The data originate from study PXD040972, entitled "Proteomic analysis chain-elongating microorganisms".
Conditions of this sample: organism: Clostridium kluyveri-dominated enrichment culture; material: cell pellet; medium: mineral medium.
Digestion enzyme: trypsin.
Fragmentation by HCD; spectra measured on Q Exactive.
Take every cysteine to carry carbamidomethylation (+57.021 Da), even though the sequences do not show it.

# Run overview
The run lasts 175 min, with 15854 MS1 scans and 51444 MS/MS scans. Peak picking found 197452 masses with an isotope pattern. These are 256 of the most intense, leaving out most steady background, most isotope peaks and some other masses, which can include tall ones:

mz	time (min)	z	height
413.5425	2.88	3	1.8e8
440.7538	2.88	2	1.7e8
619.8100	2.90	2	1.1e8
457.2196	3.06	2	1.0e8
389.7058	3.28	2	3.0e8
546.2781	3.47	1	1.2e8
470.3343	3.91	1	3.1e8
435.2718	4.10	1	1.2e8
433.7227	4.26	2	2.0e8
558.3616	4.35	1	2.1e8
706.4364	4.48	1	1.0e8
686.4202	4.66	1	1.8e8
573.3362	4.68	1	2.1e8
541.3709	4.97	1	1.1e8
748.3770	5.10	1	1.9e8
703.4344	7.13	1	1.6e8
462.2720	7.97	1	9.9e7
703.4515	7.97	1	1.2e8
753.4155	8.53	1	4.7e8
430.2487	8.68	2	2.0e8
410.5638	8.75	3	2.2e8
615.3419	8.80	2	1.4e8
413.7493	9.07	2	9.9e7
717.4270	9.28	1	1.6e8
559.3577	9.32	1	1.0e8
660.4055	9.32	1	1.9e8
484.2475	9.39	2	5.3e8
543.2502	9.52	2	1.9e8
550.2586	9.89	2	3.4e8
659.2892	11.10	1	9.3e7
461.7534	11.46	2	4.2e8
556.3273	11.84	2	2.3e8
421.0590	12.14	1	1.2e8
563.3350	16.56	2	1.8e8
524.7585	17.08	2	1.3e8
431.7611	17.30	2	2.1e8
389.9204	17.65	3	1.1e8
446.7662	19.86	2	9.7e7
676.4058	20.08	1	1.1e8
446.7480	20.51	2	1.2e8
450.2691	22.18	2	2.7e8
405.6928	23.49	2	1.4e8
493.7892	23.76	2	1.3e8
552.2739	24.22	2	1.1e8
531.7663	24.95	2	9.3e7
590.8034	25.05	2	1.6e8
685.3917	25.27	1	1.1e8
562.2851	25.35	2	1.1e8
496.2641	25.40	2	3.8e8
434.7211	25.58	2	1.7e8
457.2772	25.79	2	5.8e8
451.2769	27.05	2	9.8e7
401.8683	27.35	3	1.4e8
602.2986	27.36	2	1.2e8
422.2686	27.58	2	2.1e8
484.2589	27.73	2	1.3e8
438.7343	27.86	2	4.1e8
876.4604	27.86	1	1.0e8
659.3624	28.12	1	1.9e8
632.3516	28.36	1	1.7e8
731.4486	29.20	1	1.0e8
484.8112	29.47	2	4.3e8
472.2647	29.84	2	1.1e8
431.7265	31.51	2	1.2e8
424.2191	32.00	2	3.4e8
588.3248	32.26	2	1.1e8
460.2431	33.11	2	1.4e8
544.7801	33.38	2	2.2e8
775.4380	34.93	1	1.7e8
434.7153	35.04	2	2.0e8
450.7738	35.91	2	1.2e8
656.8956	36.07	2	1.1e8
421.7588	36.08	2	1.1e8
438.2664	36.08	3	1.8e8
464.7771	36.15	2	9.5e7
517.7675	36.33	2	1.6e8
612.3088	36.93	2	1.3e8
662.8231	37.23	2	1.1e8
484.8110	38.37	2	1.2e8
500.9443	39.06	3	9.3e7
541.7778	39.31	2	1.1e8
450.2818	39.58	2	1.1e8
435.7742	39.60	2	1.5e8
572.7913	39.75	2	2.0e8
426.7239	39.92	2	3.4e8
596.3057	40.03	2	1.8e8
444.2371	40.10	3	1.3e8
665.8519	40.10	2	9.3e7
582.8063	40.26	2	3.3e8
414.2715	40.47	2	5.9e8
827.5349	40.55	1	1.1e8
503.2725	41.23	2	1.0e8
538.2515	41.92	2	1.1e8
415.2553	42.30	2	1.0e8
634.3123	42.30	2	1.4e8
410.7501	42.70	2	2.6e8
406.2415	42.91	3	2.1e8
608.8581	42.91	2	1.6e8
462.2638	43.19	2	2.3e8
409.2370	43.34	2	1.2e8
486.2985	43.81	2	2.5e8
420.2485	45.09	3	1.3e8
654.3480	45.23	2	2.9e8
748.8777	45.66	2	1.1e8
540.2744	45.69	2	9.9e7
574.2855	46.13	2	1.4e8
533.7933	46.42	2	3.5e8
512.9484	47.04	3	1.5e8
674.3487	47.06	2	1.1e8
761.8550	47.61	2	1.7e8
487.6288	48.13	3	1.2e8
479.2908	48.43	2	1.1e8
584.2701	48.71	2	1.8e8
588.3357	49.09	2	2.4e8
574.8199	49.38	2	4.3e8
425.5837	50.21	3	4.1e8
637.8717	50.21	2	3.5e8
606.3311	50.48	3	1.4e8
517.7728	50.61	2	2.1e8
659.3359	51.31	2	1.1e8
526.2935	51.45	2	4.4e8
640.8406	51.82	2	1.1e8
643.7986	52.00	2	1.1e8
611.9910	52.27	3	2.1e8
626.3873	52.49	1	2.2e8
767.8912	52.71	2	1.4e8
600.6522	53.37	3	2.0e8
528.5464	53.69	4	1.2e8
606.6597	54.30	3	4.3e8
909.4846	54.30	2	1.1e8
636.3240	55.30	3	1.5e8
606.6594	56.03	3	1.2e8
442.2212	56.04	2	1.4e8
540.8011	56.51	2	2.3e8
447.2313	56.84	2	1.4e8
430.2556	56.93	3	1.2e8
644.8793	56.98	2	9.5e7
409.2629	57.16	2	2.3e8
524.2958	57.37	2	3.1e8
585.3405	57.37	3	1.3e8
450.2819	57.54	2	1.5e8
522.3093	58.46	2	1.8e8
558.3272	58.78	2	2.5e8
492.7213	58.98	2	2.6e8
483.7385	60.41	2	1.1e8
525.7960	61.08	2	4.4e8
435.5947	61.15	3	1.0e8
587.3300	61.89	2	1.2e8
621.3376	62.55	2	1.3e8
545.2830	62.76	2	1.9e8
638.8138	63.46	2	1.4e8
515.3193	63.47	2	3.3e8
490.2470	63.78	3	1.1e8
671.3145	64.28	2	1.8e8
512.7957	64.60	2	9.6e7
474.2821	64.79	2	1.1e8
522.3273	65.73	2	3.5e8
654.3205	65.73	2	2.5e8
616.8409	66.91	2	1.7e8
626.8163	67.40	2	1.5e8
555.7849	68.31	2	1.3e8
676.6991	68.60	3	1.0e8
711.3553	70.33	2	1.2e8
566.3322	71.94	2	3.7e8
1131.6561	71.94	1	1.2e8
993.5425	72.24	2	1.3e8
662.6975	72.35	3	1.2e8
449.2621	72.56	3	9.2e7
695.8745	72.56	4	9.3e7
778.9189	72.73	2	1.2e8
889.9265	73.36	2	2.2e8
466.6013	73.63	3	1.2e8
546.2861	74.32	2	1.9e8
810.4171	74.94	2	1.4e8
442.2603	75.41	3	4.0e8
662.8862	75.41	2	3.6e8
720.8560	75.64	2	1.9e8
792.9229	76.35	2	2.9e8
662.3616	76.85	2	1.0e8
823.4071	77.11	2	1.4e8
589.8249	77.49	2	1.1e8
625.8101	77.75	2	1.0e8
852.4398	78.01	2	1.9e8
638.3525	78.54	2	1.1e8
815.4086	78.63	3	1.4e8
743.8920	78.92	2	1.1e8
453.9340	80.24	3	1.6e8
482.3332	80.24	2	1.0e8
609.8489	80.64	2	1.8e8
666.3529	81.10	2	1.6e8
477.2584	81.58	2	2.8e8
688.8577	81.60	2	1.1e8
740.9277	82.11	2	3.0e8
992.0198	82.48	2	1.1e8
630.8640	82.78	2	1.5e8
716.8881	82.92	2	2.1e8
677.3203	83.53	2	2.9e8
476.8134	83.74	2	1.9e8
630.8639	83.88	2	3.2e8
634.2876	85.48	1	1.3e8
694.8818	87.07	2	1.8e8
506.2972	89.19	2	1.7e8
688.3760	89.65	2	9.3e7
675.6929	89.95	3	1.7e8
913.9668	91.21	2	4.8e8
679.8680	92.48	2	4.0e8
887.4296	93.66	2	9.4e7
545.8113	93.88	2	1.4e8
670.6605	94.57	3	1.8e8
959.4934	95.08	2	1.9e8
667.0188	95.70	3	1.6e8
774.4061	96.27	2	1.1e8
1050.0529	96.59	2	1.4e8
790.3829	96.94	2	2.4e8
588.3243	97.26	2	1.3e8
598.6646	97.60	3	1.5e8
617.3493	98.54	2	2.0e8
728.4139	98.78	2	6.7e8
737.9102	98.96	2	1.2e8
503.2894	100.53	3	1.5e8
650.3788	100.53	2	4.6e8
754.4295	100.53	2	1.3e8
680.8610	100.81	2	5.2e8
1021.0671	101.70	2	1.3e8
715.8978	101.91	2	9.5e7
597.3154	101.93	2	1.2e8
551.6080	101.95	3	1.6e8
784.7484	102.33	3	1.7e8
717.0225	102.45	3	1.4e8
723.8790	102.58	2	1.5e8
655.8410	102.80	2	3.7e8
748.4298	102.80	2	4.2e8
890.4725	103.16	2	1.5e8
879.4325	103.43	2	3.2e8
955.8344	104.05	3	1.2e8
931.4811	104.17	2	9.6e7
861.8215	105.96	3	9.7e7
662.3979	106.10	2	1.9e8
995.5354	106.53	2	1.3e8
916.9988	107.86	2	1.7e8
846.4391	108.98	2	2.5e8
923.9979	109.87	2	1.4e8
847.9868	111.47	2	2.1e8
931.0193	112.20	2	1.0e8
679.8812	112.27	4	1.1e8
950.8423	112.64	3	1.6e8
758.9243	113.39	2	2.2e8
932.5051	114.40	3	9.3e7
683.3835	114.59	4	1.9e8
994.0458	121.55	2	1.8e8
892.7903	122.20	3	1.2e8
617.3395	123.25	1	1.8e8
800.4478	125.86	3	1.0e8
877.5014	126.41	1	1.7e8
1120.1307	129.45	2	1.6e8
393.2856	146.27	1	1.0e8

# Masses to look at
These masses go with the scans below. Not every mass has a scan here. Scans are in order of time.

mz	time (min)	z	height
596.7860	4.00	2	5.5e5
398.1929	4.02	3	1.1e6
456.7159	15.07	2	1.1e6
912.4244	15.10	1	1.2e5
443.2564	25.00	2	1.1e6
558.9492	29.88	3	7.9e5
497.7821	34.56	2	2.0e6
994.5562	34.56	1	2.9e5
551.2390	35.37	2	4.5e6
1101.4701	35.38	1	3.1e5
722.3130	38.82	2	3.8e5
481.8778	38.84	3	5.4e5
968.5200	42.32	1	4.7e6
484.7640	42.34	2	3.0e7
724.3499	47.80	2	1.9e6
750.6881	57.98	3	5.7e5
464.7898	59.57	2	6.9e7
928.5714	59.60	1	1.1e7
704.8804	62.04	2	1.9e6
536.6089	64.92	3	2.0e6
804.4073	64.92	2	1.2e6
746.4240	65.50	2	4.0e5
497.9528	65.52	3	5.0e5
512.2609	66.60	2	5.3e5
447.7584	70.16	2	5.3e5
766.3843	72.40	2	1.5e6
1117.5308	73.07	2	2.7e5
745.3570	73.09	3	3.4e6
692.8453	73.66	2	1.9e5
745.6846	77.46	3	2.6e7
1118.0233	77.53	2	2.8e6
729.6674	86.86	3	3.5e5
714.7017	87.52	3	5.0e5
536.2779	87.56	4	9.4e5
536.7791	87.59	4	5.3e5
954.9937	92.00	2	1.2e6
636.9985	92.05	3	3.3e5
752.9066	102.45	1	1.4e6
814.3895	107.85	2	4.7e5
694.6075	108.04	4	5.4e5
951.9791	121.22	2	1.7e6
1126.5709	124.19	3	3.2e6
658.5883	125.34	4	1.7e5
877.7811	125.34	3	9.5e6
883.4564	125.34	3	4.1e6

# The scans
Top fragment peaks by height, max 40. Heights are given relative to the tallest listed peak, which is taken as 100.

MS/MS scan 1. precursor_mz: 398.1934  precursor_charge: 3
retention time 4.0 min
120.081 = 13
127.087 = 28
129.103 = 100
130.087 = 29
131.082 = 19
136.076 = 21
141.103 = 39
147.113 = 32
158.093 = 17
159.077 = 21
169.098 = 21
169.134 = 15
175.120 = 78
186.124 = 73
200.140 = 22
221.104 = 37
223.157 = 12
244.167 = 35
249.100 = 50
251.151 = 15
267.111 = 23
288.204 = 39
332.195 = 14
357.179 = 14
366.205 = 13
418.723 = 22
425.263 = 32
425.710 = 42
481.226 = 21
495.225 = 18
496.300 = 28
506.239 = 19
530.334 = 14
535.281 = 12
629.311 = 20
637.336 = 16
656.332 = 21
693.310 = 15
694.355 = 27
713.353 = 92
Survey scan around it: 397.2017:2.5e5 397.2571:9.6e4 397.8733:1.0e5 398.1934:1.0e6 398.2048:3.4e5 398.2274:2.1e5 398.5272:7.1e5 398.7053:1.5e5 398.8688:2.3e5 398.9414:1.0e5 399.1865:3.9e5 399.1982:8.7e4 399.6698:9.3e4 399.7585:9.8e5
Ions assigned: 175.120: y1; 288.204: y2; 425.263: y3; 496.300: y4; 656.332: y5; 713.353: y6; 357.179: y6^2; 425.710: y7^2; 158.093: y1-NH3; 481.226: y8-H2O^2; 186.124: a2
Sequences that fit: {"NVEHGCAHIR": "very high, 99%"}

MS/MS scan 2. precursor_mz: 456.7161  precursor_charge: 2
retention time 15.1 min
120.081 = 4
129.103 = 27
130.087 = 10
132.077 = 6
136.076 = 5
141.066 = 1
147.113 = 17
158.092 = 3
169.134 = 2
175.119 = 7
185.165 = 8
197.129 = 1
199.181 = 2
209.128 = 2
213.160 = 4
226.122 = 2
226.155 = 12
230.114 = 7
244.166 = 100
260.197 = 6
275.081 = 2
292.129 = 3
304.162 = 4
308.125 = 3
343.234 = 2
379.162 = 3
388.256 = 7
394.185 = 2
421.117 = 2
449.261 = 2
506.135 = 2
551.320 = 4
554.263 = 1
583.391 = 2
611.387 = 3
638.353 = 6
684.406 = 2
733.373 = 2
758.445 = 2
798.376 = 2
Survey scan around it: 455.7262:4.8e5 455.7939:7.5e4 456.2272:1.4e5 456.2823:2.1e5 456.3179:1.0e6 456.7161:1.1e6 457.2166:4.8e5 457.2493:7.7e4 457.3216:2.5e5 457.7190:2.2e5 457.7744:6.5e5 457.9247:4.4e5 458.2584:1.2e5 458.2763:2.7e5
Ions assigned: 147.113: y1; 260.197: y2; 388.256: y4; 551.320: y5; 638.353: y6; 798.376: y7; 275.081: b2; 129.103: y1-H2O; 130.087: y1-NH3; 292.129: int. YGA; 308.125: int. SYG; 379.162: int. SYGA; 136.076: Imm-Y
Sequences that fit: {"NCSYGAIK": "very high, 99%"}

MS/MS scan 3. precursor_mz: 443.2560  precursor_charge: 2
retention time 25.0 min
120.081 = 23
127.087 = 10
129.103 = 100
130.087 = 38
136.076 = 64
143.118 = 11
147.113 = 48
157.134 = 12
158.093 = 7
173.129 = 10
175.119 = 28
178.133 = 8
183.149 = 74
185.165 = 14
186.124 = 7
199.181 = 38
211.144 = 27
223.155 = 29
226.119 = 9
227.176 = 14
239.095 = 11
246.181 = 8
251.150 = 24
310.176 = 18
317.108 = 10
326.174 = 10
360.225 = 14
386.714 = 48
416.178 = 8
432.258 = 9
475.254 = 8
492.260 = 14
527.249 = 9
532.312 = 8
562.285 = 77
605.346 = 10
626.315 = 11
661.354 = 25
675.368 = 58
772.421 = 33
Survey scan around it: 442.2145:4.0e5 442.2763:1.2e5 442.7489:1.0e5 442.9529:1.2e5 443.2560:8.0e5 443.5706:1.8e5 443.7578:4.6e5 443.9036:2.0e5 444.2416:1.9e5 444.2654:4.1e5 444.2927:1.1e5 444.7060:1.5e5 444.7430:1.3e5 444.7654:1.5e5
Ions assigned: 147.113: y1; 246.181: y2; 360.225: y3; 475.254: y4; 562.285: y5; 675.368: y6; 772.421: y7; 386.714: y7^2; 211.144: b2; 129.103: y1-H2O; 130.087: y1-NH3; 183.149: a2; 317.108: int. SDN; 416.178: int. SDNV; 527.249: int. PLSDN; 626.315: int. PLSDNV
Sequences that fit: {"IPLSDNVK": "very high, 99%"}

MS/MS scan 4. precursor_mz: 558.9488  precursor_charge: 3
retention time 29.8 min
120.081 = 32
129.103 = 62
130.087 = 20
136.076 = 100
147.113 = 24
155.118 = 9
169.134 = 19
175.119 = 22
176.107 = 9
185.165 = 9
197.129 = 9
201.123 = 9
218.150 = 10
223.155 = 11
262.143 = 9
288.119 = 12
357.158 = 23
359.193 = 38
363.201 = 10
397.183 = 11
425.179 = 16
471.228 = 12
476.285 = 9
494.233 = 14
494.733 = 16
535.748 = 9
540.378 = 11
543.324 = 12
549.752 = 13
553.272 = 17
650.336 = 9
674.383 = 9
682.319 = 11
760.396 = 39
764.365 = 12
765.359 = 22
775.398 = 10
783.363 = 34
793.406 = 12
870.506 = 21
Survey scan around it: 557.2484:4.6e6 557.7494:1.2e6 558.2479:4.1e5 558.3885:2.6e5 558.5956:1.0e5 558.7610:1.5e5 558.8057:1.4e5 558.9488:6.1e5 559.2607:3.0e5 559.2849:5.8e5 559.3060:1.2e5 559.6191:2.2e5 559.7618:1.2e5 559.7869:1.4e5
Ions assigned: 147.113: y1; 262.143: y2; 359.193: y3; 553.272: y5; 682.319: y6; 783.363: y7; 549.752: y10^2; 793.406: b7; 129.103: y1-H2O; 130.087: y1-NH3; 765.359: y7-H2O; 775.398: b7-H2O; 288.119: int. TEG; 425.179: int. TEGH; 120.081: Imm-F
Sequences that fit: {"KLFTSESVTEGHPDK": "very high, 99%"}

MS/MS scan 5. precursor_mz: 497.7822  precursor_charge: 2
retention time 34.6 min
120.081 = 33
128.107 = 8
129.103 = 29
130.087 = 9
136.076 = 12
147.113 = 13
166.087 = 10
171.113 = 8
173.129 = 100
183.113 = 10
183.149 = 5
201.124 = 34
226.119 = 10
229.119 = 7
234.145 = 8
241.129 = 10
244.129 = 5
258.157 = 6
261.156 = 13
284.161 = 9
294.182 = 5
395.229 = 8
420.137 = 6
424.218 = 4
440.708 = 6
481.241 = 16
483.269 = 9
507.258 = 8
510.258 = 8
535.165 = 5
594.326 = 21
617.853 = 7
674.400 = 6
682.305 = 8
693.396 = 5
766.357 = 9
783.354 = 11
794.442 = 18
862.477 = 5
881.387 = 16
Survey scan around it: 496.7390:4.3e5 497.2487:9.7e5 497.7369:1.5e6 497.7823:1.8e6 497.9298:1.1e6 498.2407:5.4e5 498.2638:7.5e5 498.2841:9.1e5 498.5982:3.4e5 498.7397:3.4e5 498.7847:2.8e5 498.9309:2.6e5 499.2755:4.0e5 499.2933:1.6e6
Ions assigned: 147.113: y1; 261.156: y2; 424.218: y3; 481.241: y4; 594.326: y5; 693.396: y6; 794.442: y7; 201.124: b2; 129.103: y1-H2O; 130.087: y1-NH3; 244.129: y2-NH3; 183.113: b2-H2O; 284.161: b3-H2O; 173.129: a2; 171.113: int. IG; 136.076: Imm-Y
Sequences that fit: {"TVTVIGYNK": "very high, 99%"}

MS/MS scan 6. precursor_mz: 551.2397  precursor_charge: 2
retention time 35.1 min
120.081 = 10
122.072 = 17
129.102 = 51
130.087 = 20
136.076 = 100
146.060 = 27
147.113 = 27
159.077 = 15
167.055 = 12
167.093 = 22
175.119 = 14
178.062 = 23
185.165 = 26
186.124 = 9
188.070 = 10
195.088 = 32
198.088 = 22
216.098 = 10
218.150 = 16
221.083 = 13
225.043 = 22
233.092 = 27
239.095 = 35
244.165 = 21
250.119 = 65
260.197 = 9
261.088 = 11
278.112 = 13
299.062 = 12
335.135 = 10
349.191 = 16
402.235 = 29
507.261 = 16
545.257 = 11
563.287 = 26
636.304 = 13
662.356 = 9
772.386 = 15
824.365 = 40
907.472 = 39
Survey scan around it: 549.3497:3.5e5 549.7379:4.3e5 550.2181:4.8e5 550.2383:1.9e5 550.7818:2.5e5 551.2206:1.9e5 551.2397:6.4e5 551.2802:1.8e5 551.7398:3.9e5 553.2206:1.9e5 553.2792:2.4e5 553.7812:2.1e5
Ions assigned: 147.113: y1; 218.150: y2; 349.191: y3; 507.261: y5; 636.304: y6; 824.365: y8; 278.112: b2; 335.135: b3; 129.102: y1-H2O; 130.087: y1-NH3; 261.088: b2-NH3; 250.119: a2; 136.076: Imm-Y
Sequences that fit: {"NYGMESAMAK": "very high, 99%"}

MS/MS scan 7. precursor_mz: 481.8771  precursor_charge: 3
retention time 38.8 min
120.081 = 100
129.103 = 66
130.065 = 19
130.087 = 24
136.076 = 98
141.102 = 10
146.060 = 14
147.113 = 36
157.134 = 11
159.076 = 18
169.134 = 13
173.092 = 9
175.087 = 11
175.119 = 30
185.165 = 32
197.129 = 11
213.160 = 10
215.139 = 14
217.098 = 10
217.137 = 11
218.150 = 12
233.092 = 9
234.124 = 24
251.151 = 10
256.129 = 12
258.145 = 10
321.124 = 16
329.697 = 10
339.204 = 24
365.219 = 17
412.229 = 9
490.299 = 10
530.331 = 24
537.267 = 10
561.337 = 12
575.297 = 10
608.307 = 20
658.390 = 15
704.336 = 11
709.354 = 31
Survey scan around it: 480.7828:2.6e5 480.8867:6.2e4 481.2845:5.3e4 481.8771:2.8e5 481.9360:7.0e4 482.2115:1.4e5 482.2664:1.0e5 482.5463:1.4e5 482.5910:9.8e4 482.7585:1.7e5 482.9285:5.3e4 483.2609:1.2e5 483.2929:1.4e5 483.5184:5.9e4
Ions assigned: 147.113: y1; 412.229: y3; 575.297: y4; 704.336: y5; 129.103: y1-H2O; 130.087: y1-NH3; 258.145: y2-NH3; 234.124: a2; 120.081: Imm-F; 136.076: Imm-Y
Sequences that fit: {"NFYDAEEYHQK": "high, 85%", "something unlisted": "very low, 15%"}

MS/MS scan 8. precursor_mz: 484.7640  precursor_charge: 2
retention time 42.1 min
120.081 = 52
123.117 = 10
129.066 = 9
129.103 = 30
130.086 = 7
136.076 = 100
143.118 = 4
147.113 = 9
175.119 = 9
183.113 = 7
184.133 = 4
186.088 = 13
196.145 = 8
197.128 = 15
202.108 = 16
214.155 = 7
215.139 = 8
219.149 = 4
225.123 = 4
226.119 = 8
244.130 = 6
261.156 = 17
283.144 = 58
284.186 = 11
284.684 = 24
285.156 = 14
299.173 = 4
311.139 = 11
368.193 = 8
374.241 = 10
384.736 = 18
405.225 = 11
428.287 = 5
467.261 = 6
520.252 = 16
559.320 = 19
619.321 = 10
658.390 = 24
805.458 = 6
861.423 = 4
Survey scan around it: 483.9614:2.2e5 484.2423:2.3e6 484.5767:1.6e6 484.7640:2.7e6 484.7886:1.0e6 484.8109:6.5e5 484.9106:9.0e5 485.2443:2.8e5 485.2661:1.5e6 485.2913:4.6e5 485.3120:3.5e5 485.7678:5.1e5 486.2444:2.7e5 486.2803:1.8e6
Ions assigned: 147.113: y1; 261.156: y2; 374.241: y3; 559.320: y5; 658.390: y6; 805.458: y7; 311.139: b2; 129.103: y1-H2O; 130.086: y1-NH3; 244.130: y2-NH3; 283.144: a2; 186.088: int. GQ; 285.156: int. VGQ; 299.173: int. GQL; 120.081: Imm-F; 136.076: Imm-Y
Sequences that fit: {"YFVGQLNK": "very high, 99%"}

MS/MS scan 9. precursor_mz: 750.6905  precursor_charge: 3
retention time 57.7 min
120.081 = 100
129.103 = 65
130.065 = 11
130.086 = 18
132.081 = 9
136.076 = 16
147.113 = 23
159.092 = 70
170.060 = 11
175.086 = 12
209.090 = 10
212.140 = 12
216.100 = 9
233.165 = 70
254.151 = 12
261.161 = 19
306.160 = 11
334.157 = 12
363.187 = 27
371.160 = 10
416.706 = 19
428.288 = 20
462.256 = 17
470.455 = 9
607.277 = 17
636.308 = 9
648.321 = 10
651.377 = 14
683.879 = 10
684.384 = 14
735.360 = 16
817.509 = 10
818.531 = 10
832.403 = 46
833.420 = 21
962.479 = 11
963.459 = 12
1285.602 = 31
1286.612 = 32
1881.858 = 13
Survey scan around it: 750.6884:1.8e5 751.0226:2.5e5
Ions assigned: 147.113: y1; 363.187: y3; 462.256: y4; 648.321: y6; 832.403: y8; 416.706: y8^2; 1285.602: y14; 261.161: b2; 129.103: y1-H2O; 130.086: y1-NH3; 233.165: a2; 306.160: int. FW-CO; 334.157: int. FW; 120.081: Imm-F; 159.092: Imm-W; 1286.612: y14+i
Sequences that fit: {"IFWENM[+15.9949]KPNGGGAPSGEVSEK": "high, 85%", "something unlisted": "very low, 15%"}

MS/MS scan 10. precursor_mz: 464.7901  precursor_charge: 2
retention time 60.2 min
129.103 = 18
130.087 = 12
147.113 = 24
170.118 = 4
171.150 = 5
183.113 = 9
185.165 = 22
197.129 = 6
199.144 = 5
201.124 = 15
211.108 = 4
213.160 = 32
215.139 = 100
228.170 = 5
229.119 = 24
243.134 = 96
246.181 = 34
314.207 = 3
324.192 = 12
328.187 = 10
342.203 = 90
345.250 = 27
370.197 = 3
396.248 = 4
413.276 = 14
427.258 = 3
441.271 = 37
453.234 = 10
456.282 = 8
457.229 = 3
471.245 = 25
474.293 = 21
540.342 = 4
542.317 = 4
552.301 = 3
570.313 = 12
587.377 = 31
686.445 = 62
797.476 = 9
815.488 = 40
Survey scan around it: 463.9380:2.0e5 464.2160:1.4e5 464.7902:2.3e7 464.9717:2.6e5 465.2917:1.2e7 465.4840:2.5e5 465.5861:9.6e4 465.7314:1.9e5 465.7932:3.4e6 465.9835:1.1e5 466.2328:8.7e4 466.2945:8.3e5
Ions assigned: 147.113: y1; 246.181: y2; 345.250: y3; 474.293: y4; 587.377: y5; 686.445: y6; 815.488: y7; 243.134: b2; 342.203: b3; 129.103: y1-H2O; 130.087: y1-NH3; 228.170: y2-H2O; 456.282: y4-H2O; 797.476: y7-H2O; 324.192: b3-H2O; 215.139: a2; 314.207: a3; 171.150: int. VV-CO; 185.165: int. VL-CO; 199.144: int. VV; 201.124: int. EV-CO; 211.108: int. EV-H2O; 213.160: int. VL; 229.119: int. EV; 328.187: int. EVV; 441.271: int. VLEV; 471.245: int. EVLE
Sequences that fit: {"IEVLEVVK": "very high, 99%"}

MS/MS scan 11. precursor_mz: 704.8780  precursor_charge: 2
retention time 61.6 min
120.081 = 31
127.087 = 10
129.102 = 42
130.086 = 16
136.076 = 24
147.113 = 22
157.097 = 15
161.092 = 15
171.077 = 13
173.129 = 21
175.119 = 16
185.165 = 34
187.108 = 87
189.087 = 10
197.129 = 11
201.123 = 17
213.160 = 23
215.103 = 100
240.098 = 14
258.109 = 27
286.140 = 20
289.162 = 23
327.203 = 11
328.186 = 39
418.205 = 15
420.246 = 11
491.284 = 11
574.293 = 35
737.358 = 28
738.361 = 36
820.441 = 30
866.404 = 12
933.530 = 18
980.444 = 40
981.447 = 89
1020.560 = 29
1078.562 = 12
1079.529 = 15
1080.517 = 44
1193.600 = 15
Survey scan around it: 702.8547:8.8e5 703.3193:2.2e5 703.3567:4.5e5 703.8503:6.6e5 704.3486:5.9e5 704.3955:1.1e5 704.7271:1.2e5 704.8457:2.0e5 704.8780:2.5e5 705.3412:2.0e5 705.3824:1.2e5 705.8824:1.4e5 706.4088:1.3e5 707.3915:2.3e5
Ions assigned: 147.113: y1; 420.246: y4; 491.284: y5; 820.441: y8; 933.530: y9; 1020.560: y10; 189.087: b2; 129.102: y1-H2O; 130.086: y1-NH3; 171.077: b2-H2O; 258.109: b3-H2O; 161.092: a2
Sequences that fit: {"TSSLSITEVATATK": "very high, 99%"}

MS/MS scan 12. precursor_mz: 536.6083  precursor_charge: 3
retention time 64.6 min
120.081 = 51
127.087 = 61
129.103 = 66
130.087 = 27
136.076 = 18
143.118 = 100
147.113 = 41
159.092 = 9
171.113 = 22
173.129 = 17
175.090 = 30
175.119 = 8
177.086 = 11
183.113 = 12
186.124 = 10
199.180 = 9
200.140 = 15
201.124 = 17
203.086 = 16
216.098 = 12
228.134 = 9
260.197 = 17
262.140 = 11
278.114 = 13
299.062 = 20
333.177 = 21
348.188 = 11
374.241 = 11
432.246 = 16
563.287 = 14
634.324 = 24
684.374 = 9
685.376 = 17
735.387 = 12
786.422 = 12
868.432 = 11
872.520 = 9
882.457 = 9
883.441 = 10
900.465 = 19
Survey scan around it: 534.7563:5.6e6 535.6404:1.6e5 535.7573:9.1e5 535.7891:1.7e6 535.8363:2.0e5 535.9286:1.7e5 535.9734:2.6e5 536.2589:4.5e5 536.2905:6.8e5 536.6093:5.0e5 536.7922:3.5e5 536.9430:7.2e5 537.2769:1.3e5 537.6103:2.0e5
Ions assigned: 147.113: y1; 262.140: y2; 333.177: y3; 432.246: y4; 563.287: y5; 634.324: y6; 186.124: b2; 129.103: y1-H2O; 130.087: y1-NH3; 120.081: Imm-F
Sequences that fit: {"GKPTNSEFIAMVADK": "very high, 99%"}

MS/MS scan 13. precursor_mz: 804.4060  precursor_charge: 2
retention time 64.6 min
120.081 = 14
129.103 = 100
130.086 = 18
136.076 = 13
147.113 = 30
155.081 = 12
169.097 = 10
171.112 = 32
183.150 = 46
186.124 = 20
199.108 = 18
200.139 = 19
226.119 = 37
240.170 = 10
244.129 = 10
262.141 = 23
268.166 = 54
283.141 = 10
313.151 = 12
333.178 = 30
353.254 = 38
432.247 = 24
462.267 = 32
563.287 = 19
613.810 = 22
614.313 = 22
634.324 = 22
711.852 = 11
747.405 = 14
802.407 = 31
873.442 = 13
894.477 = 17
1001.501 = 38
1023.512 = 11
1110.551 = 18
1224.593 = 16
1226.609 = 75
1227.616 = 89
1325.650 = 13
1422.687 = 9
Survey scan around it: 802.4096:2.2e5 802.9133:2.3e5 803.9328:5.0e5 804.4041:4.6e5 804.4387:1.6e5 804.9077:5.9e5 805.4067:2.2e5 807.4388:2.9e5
Same neutral mass as scan 12, in a different charge state and at about the same time. The peaks in common include that scan's b2, y1, y2, y3, y4, y5 and y6.
Ions assigned: 147.113: y1; 262.141: y2; 333.178: y3; 432.247: y4; 563.287: y5; 634.324: y6; 747.405: y7; 894.477: y8; 1023.512: y9; 1110.551: y10; 1224.593: y11; 1325.650: y12; 1422.687: y13; 711.852: y13^2; 186.124: b2; 129.103: y1-H2O; 130.086: y1-NH3; 244.129: y2-H2O; 169.097: b2-NH3; 313.151: int. PTN; 120.081: Imm-F
Sequences that fit: {"GKPTNSEFIAMVADK": "very high, 99%"}

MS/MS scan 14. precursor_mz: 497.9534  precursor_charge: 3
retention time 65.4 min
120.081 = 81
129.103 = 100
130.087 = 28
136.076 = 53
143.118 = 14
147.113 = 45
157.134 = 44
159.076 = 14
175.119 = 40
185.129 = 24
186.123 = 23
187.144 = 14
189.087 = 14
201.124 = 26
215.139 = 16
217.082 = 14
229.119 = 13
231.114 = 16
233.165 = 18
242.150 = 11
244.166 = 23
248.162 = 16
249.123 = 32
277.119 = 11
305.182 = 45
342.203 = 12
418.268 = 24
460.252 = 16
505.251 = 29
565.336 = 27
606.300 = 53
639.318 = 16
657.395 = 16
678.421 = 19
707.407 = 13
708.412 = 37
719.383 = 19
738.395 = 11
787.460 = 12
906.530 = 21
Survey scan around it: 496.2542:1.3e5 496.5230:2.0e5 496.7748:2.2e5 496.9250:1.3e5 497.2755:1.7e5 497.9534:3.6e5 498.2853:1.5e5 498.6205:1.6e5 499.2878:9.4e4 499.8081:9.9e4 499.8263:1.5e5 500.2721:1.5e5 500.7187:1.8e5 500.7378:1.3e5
Ions assigned: 147.113: y1; 248.162: y2; 305.182: y3; 418.268: y4; 565.336: y5; 678.421: y6; 906.530: y8; 185.129: b2; 129.103: y1-H2O; 130.087: y1-NH3; 201.124: y4-NH3^2; 157.134: a2; 244.166: a3; 342.203: int. DIL; 120.081: Imm-F
Sequences that fit: {"IASEGKDILFIGTK": "very high, 99%"}

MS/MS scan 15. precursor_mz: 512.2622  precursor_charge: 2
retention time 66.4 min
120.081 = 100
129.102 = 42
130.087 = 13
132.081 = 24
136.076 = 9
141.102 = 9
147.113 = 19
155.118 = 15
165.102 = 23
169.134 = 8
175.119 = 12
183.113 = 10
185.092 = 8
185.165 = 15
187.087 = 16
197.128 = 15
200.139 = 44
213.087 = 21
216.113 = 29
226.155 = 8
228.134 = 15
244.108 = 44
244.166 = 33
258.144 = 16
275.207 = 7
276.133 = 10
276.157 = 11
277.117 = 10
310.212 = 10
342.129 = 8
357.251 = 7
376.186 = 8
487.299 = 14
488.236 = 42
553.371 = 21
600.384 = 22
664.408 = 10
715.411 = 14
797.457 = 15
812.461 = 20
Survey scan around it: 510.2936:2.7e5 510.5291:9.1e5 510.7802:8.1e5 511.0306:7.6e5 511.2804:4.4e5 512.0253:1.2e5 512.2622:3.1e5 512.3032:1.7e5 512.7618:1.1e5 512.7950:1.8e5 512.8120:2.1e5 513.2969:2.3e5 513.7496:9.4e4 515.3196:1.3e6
Ions assigned: 147.113: y1; 276.157: y2; 488.236: y4; 276.133: b2; 129.102: y1-H2O; 130.087: y1-NH3; 258.144: y2-H2O; 342.129: int. PDE; 120.081: Imm-F
Sequences that fit: {"FQFIPDEK": "moderate, 75%", "something unlisted": "very low, 25%"}

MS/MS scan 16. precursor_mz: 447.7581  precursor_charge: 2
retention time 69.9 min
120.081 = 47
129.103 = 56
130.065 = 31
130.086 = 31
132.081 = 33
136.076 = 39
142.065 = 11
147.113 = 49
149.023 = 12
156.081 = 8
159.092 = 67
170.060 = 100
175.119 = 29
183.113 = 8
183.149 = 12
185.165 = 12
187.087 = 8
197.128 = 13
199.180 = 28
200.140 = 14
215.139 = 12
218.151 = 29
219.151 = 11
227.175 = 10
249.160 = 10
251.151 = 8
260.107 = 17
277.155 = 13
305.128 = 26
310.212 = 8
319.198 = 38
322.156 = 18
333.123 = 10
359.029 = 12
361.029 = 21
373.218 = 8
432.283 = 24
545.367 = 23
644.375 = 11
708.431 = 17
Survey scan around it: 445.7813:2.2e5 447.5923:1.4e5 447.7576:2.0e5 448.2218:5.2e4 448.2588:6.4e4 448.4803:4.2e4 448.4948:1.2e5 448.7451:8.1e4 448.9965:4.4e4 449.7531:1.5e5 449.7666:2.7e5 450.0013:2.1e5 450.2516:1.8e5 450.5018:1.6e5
Ions assigned: 147.113: y1; 218.151: y2; 319.198: y3; 432.283: y4; 545.367: y5; 708.431: y6; 129.103: y1-H2O; 130.086: y1-NH3; 200.140: y2-H2O; 322.156: a2; 136.076: Imm-Y; 159.092: Imm-W
Sequences that fit: {"WYILTAK": "very high, 99%"}

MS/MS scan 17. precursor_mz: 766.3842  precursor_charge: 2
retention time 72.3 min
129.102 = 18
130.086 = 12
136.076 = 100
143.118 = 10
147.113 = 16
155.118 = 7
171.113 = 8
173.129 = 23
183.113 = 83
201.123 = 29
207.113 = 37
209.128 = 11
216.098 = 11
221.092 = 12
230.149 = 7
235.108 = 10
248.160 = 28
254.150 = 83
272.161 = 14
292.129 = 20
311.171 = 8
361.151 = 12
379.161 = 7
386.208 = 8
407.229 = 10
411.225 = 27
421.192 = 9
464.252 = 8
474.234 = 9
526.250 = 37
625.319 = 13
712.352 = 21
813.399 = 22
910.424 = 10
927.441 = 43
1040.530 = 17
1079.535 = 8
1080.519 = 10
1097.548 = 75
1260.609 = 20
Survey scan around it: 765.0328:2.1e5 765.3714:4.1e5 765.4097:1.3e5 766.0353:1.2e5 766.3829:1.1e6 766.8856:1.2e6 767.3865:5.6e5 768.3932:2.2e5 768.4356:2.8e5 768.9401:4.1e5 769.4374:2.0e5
Ions assigned: 147.113: y1; 248.160: y2; 411.225: y3; 526.250: y4; 625.319: y5; 712.352: y6; 813.399: y7; 927.441: y8; 1040.530: y9; 1097.548: y10; 1260.609: y11; 201.123: b2; 272.161: b3; 129.102: y1-H2O; 130.086: y1-NH3; 230.149: y2-H2O; 910.424: y8-NH3; 1079.535: y10-H2O; 1080.519: y10-NH3; 183.113: b2-H2O; 254.150: b3-H2O; 474.234: b5-H2O; 173.129: a2; 143.118: int. GL-CO; 171.113: int. GL; 207.113: int. AY-CO; 216.098: int. NT; 221.092: int. YG; 235.108: int. AY; 292.129: int. AYG; 379.161: int. SAYG; 136.076: Imm-Y
Sequences that fit: {"LSAYGLNTSVDYTK": "very high, 99%"}

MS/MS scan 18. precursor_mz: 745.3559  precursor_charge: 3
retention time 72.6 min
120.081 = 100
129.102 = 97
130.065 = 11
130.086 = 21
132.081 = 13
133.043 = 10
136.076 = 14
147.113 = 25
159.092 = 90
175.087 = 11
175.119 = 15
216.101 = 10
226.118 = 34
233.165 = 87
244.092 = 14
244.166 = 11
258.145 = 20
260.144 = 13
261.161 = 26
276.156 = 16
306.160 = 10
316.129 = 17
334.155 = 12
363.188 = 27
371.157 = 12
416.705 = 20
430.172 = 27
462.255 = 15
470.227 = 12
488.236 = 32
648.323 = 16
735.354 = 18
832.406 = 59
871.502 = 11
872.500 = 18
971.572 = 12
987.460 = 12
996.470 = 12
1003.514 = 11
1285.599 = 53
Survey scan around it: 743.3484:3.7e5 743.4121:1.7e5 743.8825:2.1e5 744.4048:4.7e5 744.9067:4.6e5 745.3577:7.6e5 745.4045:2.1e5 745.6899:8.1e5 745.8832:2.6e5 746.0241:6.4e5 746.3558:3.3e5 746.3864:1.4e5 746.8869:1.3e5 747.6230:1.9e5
Compared with scan 9, the neutral mass is about 16.00 Da lighter. Shared peaks include scan 9's b2, y1, y3, y4, y6, y8, y8^2 and y14.
Ions assigned: 147.113: y1; 276.156: y2; 363.188: y3; 462.255: y4; 648.323: y6; 735.354: y7; 832.406: y8; 416.705: y8^2; 1285.599: y14; 987.460: y19^2; 261.161: b2; 129.102: y1-H2O; 130.086: y1-NH3; 258.145: y2-H2O; 233.165: a2; 226.118: int. GAP; 244.092: int. EN; 260.144: int. MK; 306.160: int. FW-CO; 316.129: int. WE; 334.155: int. FW; 371.157: int. PSGE; 430.172: int. WEN; 470.227: int. PSGEV; 120.081: Imm-F; 159.092: Imm-W
Sequences that fit: {"IFWENMKPNGGGAPSGEVSEK": "high, 90%"}

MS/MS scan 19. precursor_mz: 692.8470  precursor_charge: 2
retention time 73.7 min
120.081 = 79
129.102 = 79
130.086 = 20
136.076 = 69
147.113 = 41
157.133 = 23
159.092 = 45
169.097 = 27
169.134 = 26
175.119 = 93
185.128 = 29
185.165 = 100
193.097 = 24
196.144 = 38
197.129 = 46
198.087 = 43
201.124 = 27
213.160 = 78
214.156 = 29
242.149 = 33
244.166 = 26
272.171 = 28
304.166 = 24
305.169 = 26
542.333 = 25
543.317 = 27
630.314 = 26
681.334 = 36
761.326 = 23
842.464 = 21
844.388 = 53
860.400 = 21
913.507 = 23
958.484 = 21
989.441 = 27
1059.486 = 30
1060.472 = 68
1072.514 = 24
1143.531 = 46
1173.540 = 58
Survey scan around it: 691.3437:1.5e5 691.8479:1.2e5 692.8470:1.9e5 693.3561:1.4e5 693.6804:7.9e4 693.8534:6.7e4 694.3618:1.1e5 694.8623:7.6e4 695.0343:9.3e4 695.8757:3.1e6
Ions assigned: 175.119: y1; 681.334: y6; 844.388: y7; 1072.514: y9; 1143.531: y10; 242.149: b2; 214.156: a2; 120.081: Imm-F; 136.076: Imm-Y
Sequences that fit: {"QLADIYFNASSR": "high, 90%"}

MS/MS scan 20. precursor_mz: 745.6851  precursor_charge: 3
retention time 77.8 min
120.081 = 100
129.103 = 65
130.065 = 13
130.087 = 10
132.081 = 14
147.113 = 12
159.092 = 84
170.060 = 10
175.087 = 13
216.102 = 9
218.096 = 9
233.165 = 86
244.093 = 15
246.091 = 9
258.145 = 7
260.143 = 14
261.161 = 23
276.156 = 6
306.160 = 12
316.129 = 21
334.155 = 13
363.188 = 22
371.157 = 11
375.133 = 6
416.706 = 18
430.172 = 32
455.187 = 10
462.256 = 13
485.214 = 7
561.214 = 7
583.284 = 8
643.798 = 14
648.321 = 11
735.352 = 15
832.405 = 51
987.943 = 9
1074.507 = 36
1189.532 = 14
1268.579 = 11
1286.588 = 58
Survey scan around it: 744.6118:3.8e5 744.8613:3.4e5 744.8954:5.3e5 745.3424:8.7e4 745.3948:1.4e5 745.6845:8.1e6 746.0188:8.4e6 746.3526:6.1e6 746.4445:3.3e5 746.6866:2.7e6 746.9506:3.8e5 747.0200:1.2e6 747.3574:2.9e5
Compared with scan 18, this peptide measures about 0.99 Da heavier. Recurring here: that scan's y1, y2, y3, y4, y6, y7, y8 and y8^2. Shifted by that mass, divided by the ion's charge: scan 18's y14 to 1286.588, y19^2 to 987.943.
Ions assigned: 147.113: y1; 276.156: y2; 363.188: y3; 462.256: y4; 648.321: y6; 735.352: y7; 832.405: y8; 416.706: y8^2; 1074.507: y12; 1189.532: y13; 1286.588: y14; 643.798: y14^2; 987.943: y19^2; 261.161: b2; 129.103: y1-H2O; 130.087: y1-NH3; 258.145: y2-H2O; 1268.579: y14-H2O; 233.165: a2; 218.096: int. NM-CO; 244.093: int. EN; 246.091: int. NM; 260.143: int. MK; 306.160: int. FW-CO; 316.129: int. WE; 334.155: int. FW; 371.157: int. PSGE; 375.133: int. ENM; 430.172: int. WEN; 455.187: int. PN[+0.9840]GGGA; 561.214: int. WENM; 120.081: Imm-F; 159.092: Imm-W
Sequences that fit: {"IFWENMKPN[+0.9840]GGGAPSGEVSEK": "very high, 99%"}

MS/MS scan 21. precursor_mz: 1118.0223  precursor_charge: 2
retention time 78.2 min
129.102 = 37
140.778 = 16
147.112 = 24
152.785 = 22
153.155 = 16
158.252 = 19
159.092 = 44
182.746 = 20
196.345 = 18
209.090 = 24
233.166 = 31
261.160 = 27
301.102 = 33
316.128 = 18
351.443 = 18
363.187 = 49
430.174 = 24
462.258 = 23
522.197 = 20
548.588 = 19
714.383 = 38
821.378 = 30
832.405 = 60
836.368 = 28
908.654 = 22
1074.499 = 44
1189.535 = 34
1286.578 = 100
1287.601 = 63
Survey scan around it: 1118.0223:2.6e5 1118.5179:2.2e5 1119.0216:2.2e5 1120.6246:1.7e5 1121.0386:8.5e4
Same neutral mass as scan 20, in a different charge state and at about the same time. Recurring here: that scan's b2, y1, y3, y4, y8, y12, y13 and y14.
Ions assigned: 147.112: y1; 363.187: y3; 462.258: y4; 832.405: y8; 1074.499: y12; 1189.535: y13; 1286.578: y14; 261.160: b2; 821.378: b6; 129.102: y1-H2O; 233.166: a2; 316.128: int. WE; 430.174: int. WEN; 159.092: Imm-W
Sequences that fit: {"IFWENMKPN[+0.9840]GGGAPSGEVSEK": "high, 90%"}

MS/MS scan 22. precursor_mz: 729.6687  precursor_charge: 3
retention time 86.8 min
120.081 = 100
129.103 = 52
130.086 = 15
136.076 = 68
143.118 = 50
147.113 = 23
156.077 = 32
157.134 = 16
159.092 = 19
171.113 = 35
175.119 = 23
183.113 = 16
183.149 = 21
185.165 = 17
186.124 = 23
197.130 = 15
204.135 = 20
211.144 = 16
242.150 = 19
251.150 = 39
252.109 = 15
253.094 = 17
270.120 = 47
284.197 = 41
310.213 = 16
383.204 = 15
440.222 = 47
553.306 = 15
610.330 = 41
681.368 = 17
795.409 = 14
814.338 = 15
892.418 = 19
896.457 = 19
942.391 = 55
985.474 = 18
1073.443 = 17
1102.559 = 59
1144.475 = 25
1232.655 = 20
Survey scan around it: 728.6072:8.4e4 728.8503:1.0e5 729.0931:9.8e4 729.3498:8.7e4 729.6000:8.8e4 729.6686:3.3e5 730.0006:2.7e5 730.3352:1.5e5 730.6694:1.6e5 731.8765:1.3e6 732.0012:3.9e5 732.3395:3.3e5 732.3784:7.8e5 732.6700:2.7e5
Ions assigned: 156.077: y1; 270.120: y2; 383.204: y3; 440.222: y4; 553.306: y5; 610.330: y6; 681.368: y7; 795.409: y8; 896.457: y9; 251.150: b2; 814.338: b7; 942.391: b9; 1144.475: b11; 252.109: y2-H2O; 253.094: y2-NH3; 143.118: int. GL-CO; 171.113: int. GL; 242.150: int. AGL; 284.197: int. LGI; 120.081: Imm-F
Sequences that fit: {"LHNASCMAGMAFTNAGLGINH": "very high, 99%"}

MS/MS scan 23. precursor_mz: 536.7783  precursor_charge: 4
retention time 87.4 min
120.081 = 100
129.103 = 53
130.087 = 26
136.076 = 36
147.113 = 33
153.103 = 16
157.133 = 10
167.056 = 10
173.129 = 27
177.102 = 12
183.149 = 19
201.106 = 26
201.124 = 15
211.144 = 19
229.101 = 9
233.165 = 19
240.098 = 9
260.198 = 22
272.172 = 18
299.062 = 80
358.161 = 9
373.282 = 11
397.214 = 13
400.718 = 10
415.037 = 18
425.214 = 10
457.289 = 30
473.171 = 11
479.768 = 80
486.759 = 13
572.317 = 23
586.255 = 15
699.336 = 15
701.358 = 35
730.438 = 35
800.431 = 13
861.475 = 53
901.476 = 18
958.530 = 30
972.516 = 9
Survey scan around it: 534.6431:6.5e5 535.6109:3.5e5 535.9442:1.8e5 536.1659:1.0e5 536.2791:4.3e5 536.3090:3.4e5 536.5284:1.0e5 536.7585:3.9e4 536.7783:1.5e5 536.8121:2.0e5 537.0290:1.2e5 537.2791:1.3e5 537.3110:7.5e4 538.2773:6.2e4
Ions assigned: 272.172: y2; 457.289: y4; 153.103: y4^3; 572.317: y5; 701.358: y6; 800.431: y7; 400.718: y7^2; 901.476: y8; 972.516: y9; 486.759: y9^2; 233.165: a2; 120.081: Imm-F; 136.076: Imm-Y
Sequences that fit: {"IFKEN[+0.9840]GYGFLATVEDGKPR as its M+2 isotope": "high, 90%"}

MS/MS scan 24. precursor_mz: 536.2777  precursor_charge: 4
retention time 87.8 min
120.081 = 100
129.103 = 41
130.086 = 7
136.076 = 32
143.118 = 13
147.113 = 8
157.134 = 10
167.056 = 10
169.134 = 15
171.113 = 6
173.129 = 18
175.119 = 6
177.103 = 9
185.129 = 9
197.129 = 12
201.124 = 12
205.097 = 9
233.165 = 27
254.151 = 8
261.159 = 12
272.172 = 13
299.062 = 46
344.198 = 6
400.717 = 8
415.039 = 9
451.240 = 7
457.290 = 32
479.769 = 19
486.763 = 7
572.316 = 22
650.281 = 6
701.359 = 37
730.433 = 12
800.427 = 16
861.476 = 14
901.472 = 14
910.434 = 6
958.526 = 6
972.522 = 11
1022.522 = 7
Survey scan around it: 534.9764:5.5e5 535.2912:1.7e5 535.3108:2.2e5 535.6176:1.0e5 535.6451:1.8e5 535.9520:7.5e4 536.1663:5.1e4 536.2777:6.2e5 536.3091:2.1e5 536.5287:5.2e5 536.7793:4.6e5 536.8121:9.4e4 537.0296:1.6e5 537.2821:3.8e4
Ions assigned: 175.119: y1; 272.172: y2; 457.290: y4; 572.316: y5; 701.359: y6; 800.427: y7; 400.717: y7^2; 901.472: y8; 451.240: y8^2; 972.522: y9; 486.763: y9^2; 261.159: b2; 910.434: b8; 233.165: a2; 157.134: int. LA-CO; 173.129: int. TV-CO; 177.103: int. GF-CO; 185.129: int. LA; 201.124: int. TV; 205.097: int. GF; 120.081: Imm-F; 136.076: Imm-Y
Sequences that fit: {"IFKEN[+0.9840]GYGFLATVEDGKPR": "high, 90%"}

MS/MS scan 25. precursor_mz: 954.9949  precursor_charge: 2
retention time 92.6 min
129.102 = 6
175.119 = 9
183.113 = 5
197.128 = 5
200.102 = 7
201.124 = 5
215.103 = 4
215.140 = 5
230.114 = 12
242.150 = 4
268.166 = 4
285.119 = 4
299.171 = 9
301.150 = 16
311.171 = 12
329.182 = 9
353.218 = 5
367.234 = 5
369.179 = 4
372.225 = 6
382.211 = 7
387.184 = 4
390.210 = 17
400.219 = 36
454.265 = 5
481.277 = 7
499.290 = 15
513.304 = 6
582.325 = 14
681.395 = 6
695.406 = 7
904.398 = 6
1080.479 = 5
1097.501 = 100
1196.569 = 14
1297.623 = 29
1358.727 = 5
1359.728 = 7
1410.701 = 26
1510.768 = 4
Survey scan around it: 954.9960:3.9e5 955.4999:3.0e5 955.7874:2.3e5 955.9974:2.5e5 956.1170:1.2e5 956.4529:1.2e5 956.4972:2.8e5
Ions assigned: 175.119: y1; 390.210: y3; 1097.501: y9; 1196.569: y10; 1297.623: y11; 1410.701: y12; 201.124: b2; 329.182: b3; 400.219: b4; 499.290: b5; 1080.479: y9-NH3; 183.113: b2-H2O; 311.171: b3-H2O; 382.211: b4-H2O; 481.277: b5-H2O; 695.406: b7-H2O; 372.225: a4; 197.128: int. VP; 200.102: int. QA; 215.140: int. IT; 230.114: int. TQ; 268.166: int. VPA; 299.171: int. QAV; 301.150: int. TQA
Sequences that fit: {"VTQAVITVPAYFNDSQR": "very high, 99%"}

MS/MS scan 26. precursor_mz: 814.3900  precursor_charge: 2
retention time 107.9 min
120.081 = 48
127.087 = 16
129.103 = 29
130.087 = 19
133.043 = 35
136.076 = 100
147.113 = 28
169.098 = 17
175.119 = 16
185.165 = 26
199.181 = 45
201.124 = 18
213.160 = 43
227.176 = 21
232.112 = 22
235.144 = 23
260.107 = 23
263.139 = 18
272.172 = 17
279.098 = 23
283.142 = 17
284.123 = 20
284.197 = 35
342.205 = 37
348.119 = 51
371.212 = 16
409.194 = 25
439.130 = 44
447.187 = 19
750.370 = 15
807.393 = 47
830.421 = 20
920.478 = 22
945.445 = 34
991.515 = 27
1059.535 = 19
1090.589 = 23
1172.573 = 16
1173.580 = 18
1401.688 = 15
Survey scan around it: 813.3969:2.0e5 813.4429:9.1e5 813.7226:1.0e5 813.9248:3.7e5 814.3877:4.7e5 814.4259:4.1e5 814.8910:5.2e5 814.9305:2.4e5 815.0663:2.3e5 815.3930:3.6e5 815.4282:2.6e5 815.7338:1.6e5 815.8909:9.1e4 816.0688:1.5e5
Ions assigned: 147.113: y1; 409.194: y3; 750.370: y6; 807.393: y7; 920.478: y8; 991.515: y9; 1090.589: y10; 279.098: b2; 439.130: b3; 129.103: y1-H2O; 130.087: y1-NH3; 284.197: int. VAI; 133.043: Imm-C(cam); 136.076: Imm-Y
Sequences that fit: {"YDCVVAIGPMIMMK": "very high, 99%"}

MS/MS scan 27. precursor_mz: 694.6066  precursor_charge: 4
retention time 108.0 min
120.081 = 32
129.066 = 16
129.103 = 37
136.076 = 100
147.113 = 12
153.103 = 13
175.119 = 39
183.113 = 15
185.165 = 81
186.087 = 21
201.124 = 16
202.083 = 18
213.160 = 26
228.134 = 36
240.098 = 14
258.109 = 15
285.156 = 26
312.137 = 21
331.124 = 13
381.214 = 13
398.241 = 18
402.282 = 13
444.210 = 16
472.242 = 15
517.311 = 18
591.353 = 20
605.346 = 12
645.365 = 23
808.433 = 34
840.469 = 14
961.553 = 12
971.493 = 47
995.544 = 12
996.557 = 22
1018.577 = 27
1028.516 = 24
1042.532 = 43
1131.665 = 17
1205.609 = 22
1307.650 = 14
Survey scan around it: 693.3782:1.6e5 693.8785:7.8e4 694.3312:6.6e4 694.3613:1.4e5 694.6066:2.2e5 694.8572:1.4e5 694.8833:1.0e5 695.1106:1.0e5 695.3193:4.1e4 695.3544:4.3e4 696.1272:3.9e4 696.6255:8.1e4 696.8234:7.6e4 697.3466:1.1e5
Ions assigned: 175.119: y1; 402.282: y3; 517.311: y4; 645.365: y5; 808.433: y6; 971.493: y7; 1042.532: y8; 1205.609: y9; 213.160: b2; 995.544: b9-NH3; 185.165: a2; 202.083: int. NS; 228.134: int. LN; 331.124: int. NSE; 444.210: int. LNSE; 472.242: int. KDID; 136.076: Imm-Y
Sequences that fit: {"VLNSELIKDIDPMTYAYYQDVKR as its M+1 isotope": "moderate, 80%", "VLN[+0.9840]SELIKDIDPMTYAYYQDVKR": "very low, 5%"}
Either deamidation, or the instrument picked a heavier isotope.

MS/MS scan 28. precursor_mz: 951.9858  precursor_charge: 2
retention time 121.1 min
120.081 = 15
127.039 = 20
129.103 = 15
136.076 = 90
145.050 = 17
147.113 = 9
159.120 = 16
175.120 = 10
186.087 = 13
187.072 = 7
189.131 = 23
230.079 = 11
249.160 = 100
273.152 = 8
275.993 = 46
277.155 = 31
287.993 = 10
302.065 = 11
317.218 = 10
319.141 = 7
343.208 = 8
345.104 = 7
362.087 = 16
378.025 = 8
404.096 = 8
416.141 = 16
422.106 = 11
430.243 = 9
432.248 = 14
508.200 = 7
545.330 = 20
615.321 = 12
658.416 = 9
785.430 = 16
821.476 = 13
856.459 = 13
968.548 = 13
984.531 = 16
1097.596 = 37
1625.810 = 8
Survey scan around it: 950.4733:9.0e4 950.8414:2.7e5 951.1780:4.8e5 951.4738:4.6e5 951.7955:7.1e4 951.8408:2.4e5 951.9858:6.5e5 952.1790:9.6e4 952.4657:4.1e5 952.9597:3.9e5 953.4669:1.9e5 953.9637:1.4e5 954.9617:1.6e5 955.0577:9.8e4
Ions assigned: 147.113: y1; 317.218: y3; 432.248: y4; 545.330: y5; 658.416: y6; 821.476: y7; 968.548: y8; 1097.596: y9; 1625.810: y14; 277.155: b2; 129.103: y1-H2O; 249.160: a2; 187.072: int. AD; 230.079: int. DN; 345.104: int. DND; 416.141: int. ADND; 120.081: Imm-F; 136.076: Imm-Y
Sequences that fit: {"YIADNDIEFYILDAVK as its M+1 isotope": "very high, 99%"}

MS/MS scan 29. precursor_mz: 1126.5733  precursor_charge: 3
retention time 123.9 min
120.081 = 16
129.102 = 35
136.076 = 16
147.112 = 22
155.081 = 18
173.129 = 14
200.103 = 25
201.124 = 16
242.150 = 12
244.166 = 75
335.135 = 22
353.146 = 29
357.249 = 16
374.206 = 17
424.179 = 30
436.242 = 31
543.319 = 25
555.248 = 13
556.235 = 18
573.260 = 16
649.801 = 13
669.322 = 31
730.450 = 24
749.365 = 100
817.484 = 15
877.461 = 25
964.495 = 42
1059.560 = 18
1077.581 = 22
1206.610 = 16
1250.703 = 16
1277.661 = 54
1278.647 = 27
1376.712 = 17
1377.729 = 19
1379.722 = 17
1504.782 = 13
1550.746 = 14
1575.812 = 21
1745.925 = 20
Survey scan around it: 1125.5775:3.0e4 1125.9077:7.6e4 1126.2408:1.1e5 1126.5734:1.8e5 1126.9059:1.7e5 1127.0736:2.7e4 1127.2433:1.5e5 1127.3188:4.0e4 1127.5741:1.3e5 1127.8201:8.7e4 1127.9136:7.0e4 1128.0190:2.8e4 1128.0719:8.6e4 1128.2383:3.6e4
Ions assigned: 147.112: y1; 244.166: y2; 357.249: y3; 730.450: y6; 817.484: y7; 1550.746: y15; 201.124: b2; 543.319: b6; 129.102: y1-H2O; 173.129: a2; 374.206: int. PYL; 136.076: Imm-Y
Sequences that fit: {"TVSLAASLISNGDADTIVVGGSENMSASPYLIPK": "low, 60%", "something unlisted": "low, 40%"}

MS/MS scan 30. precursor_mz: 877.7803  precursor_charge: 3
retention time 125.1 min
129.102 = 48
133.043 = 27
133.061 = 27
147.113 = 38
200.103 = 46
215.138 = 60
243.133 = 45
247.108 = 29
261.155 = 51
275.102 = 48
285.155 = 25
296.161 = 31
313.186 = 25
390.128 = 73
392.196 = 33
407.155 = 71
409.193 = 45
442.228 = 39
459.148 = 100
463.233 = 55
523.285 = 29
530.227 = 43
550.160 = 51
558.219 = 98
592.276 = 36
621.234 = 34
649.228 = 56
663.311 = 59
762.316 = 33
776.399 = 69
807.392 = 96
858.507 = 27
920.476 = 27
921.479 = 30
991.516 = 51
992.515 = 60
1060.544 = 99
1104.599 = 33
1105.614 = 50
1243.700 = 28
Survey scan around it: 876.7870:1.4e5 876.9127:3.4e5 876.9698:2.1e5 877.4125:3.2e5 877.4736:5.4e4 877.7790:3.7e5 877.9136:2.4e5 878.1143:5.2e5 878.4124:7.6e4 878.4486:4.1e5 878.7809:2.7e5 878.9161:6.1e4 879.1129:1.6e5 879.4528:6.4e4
Ions assigned: 147.113: y1; 261.155: y2; 392.196: y3; 463.233: y4; 592.276: y5; 663.311: y6; 776.399: y7; 1060.544: y10; 243.133: b2; 442.228: b4; 129.102: y1-H2O; 296.161: b3-H2O; 523.285: b5-H2O; 215.138: a2; 285.155: int. QVG; 313.186: int. IAQ
Sequences that fit: {"EIAQVGTISANSDATIGNIIAEAMNK": "high, 90%"}

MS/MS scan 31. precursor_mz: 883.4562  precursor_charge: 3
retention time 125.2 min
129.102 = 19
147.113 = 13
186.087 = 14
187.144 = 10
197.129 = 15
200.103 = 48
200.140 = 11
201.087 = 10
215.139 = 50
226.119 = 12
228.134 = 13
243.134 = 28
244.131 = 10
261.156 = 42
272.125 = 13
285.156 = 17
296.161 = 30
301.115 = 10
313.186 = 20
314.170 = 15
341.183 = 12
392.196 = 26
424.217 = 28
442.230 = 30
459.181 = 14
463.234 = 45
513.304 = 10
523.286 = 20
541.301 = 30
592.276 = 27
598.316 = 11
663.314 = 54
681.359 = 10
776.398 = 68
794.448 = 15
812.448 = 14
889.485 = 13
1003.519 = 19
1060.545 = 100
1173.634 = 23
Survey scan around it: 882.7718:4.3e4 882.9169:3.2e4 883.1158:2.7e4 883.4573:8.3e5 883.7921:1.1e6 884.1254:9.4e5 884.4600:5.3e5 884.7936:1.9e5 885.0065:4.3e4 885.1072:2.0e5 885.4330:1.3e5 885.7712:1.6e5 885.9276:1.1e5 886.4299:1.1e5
Ions assigned: 147.113: y1; 261.156: y2; 681.359: y13^2; 243.134: b2; 314.170: b3; 442.230: b4; 541.301: b5; 598.316: b6; 812.448: b8; 129.102: y1-H2O; 244.131: y2-NH3; 296.161: b3-H2O; 424.217: b4-H2O; 523.286: b5-H2O; 794.448: b8-H2O; 215.139: a2; 513.304: a5; 272.125: int. AEA; 285.156: int. QVG; 313.186: int. IAQ
Sequences that fit: {"EIAQVGTISANSDATIGNIIAEAM[+15.9949]NK as its M+1 isotope": "low, 55%", "EIAQVGTISANSDATIGN[+0.9840]IIAEAM[+15.9949]NK": "very low, 30%", "something unlisted": "very low, 15%"}
Either deamidation, or the instrument picked a heavier isotope.

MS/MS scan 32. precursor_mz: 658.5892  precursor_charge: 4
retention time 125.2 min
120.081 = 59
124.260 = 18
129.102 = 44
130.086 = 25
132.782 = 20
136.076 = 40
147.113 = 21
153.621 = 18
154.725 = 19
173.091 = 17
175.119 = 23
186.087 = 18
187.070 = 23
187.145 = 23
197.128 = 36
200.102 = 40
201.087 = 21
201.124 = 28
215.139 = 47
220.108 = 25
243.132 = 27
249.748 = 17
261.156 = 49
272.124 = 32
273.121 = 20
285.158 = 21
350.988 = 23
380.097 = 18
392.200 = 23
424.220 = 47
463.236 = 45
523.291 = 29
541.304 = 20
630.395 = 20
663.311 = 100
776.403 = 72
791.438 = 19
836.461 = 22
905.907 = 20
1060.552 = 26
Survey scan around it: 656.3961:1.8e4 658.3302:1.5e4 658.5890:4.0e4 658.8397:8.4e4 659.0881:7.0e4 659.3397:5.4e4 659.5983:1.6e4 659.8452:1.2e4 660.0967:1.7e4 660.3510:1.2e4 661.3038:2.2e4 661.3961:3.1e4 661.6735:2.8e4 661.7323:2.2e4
The same neutral mass as scan 30, at another charge and at about the same time. Recurring here: scan 30's b2, y1, y2, y3, y4, y6, y7 and y10.
Ions assigned: 147.113: y1; 261.156: y2; 392.200: y3; 463.236: y4; 663.311: y6; 776.403: y7; 1060.552: y10; 243.132: b2; 541.304: b5; 129.102: y1-H2O; 130.086: y1-NH3; 424.220: b4-H2O; 523.291: b5-H2O; 215.139: a2; 173.091: int. AT; 186.087: int. AN; 187.070: int. DA; 200.102: int. AQ; 201.087: int. AE; 201.124: int. IS; 272.124: int. AEA; 273.121: int. SAN; 285.158: int. QVG
Sequences that fit: {"EIAQVGTISANSDATIGNIIAEAMNK": "high, 90%"}

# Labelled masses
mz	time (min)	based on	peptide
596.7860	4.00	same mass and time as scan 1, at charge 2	NVEHGCAHIR
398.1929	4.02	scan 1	NVEHGCAHIR
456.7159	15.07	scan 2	NCSYGAIK
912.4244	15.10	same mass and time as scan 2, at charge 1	NCSYGAIK
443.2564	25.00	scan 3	IPLSDNVK
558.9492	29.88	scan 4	KLFTSESVTEGHPDK
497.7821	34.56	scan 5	TVTVIGYNK
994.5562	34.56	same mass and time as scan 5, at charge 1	TVTVIGYNK
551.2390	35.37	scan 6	NYGMESAMAK
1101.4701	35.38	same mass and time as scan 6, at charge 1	NYGMESAMAK
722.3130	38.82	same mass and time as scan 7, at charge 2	NFYDAEEYHQK
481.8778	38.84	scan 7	NFYDAEEYHQK
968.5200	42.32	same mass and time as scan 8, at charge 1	YFVGQLNK
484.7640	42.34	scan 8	YFVGQLNK
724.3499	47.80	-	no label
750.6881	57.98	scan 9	IFWENM[+15.9949]KPNGGGAPSGEVSEK
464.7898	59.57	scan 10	IEVLEVVK
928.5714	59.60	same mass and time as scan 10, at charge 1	IEVLEVVK
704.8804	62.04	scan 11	TSSLSITEVATATK
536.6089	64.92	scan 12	GKPTNSEFIAMVADK
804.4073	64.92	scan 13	GKPTNSEFIAMVADK
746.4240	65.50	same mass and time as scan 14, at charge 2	IASEGKDILFIGTK
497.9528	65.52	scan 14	IASEGKDILFIGTK
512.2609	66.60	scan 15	FQFIPDEK (uncertain)
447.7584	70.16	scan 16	WYILTAK
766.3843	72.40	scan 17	LSAYGLNTSVDYTK
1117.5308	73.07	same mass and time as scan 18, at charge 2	IFWENMKPNGGGAPSGEVSEK
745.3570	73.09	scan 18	IFWENMKPNGGGAPSGEVSEK
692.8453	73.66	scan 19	QLADIYFNASSR
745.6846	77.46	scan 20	IFWENMKPN[+0.9840]GGGAPSGEVSEK
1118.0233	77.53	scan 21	IFWENMKPN[+0.9840]GGGAPSGEVSEK
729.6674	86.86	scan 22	LHNASCMAGMAFTNAGLGINH
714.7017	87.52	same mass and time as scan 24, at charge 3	IFKEN[+0.9840]GYGFLATVEDGKPR
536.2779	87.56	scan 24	IFKEN[+0.9840]GYGFLATVEDGKPR
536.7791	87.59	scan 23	IFKEN[+0.9840]GYGFLATVEDGKPR as its M+2 isotope
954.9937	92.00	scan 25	VTQAVITVPAYFNDSQR
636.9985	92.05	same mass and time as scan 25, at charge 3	VTQAVITVPAYFNDSQR
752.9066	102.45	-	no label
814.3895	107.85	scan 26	YDCVVAIGPMIMMK
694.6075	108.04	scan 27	VLNSELIKDIDPMTYAYYQDVKR as its M+1 isotope (uncertain)
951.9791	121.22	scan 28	YIADNDIEFYILDAVK as its M+1 isotope
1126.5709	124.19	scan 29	TVSLAASLISNGDADTIVVGGSENMSASPYLIPK (uncertain)
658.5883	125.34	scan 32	EIAQVGTISANSDATIGNIIAEAMNK
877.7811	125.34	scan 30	EIAQVGTISANSDATIGNIIAEAMNK
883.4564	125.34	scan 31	EIAQVGTISANSDATIGNIIAEAM[+15.9949]NK as its M+1 isotope (uncertain)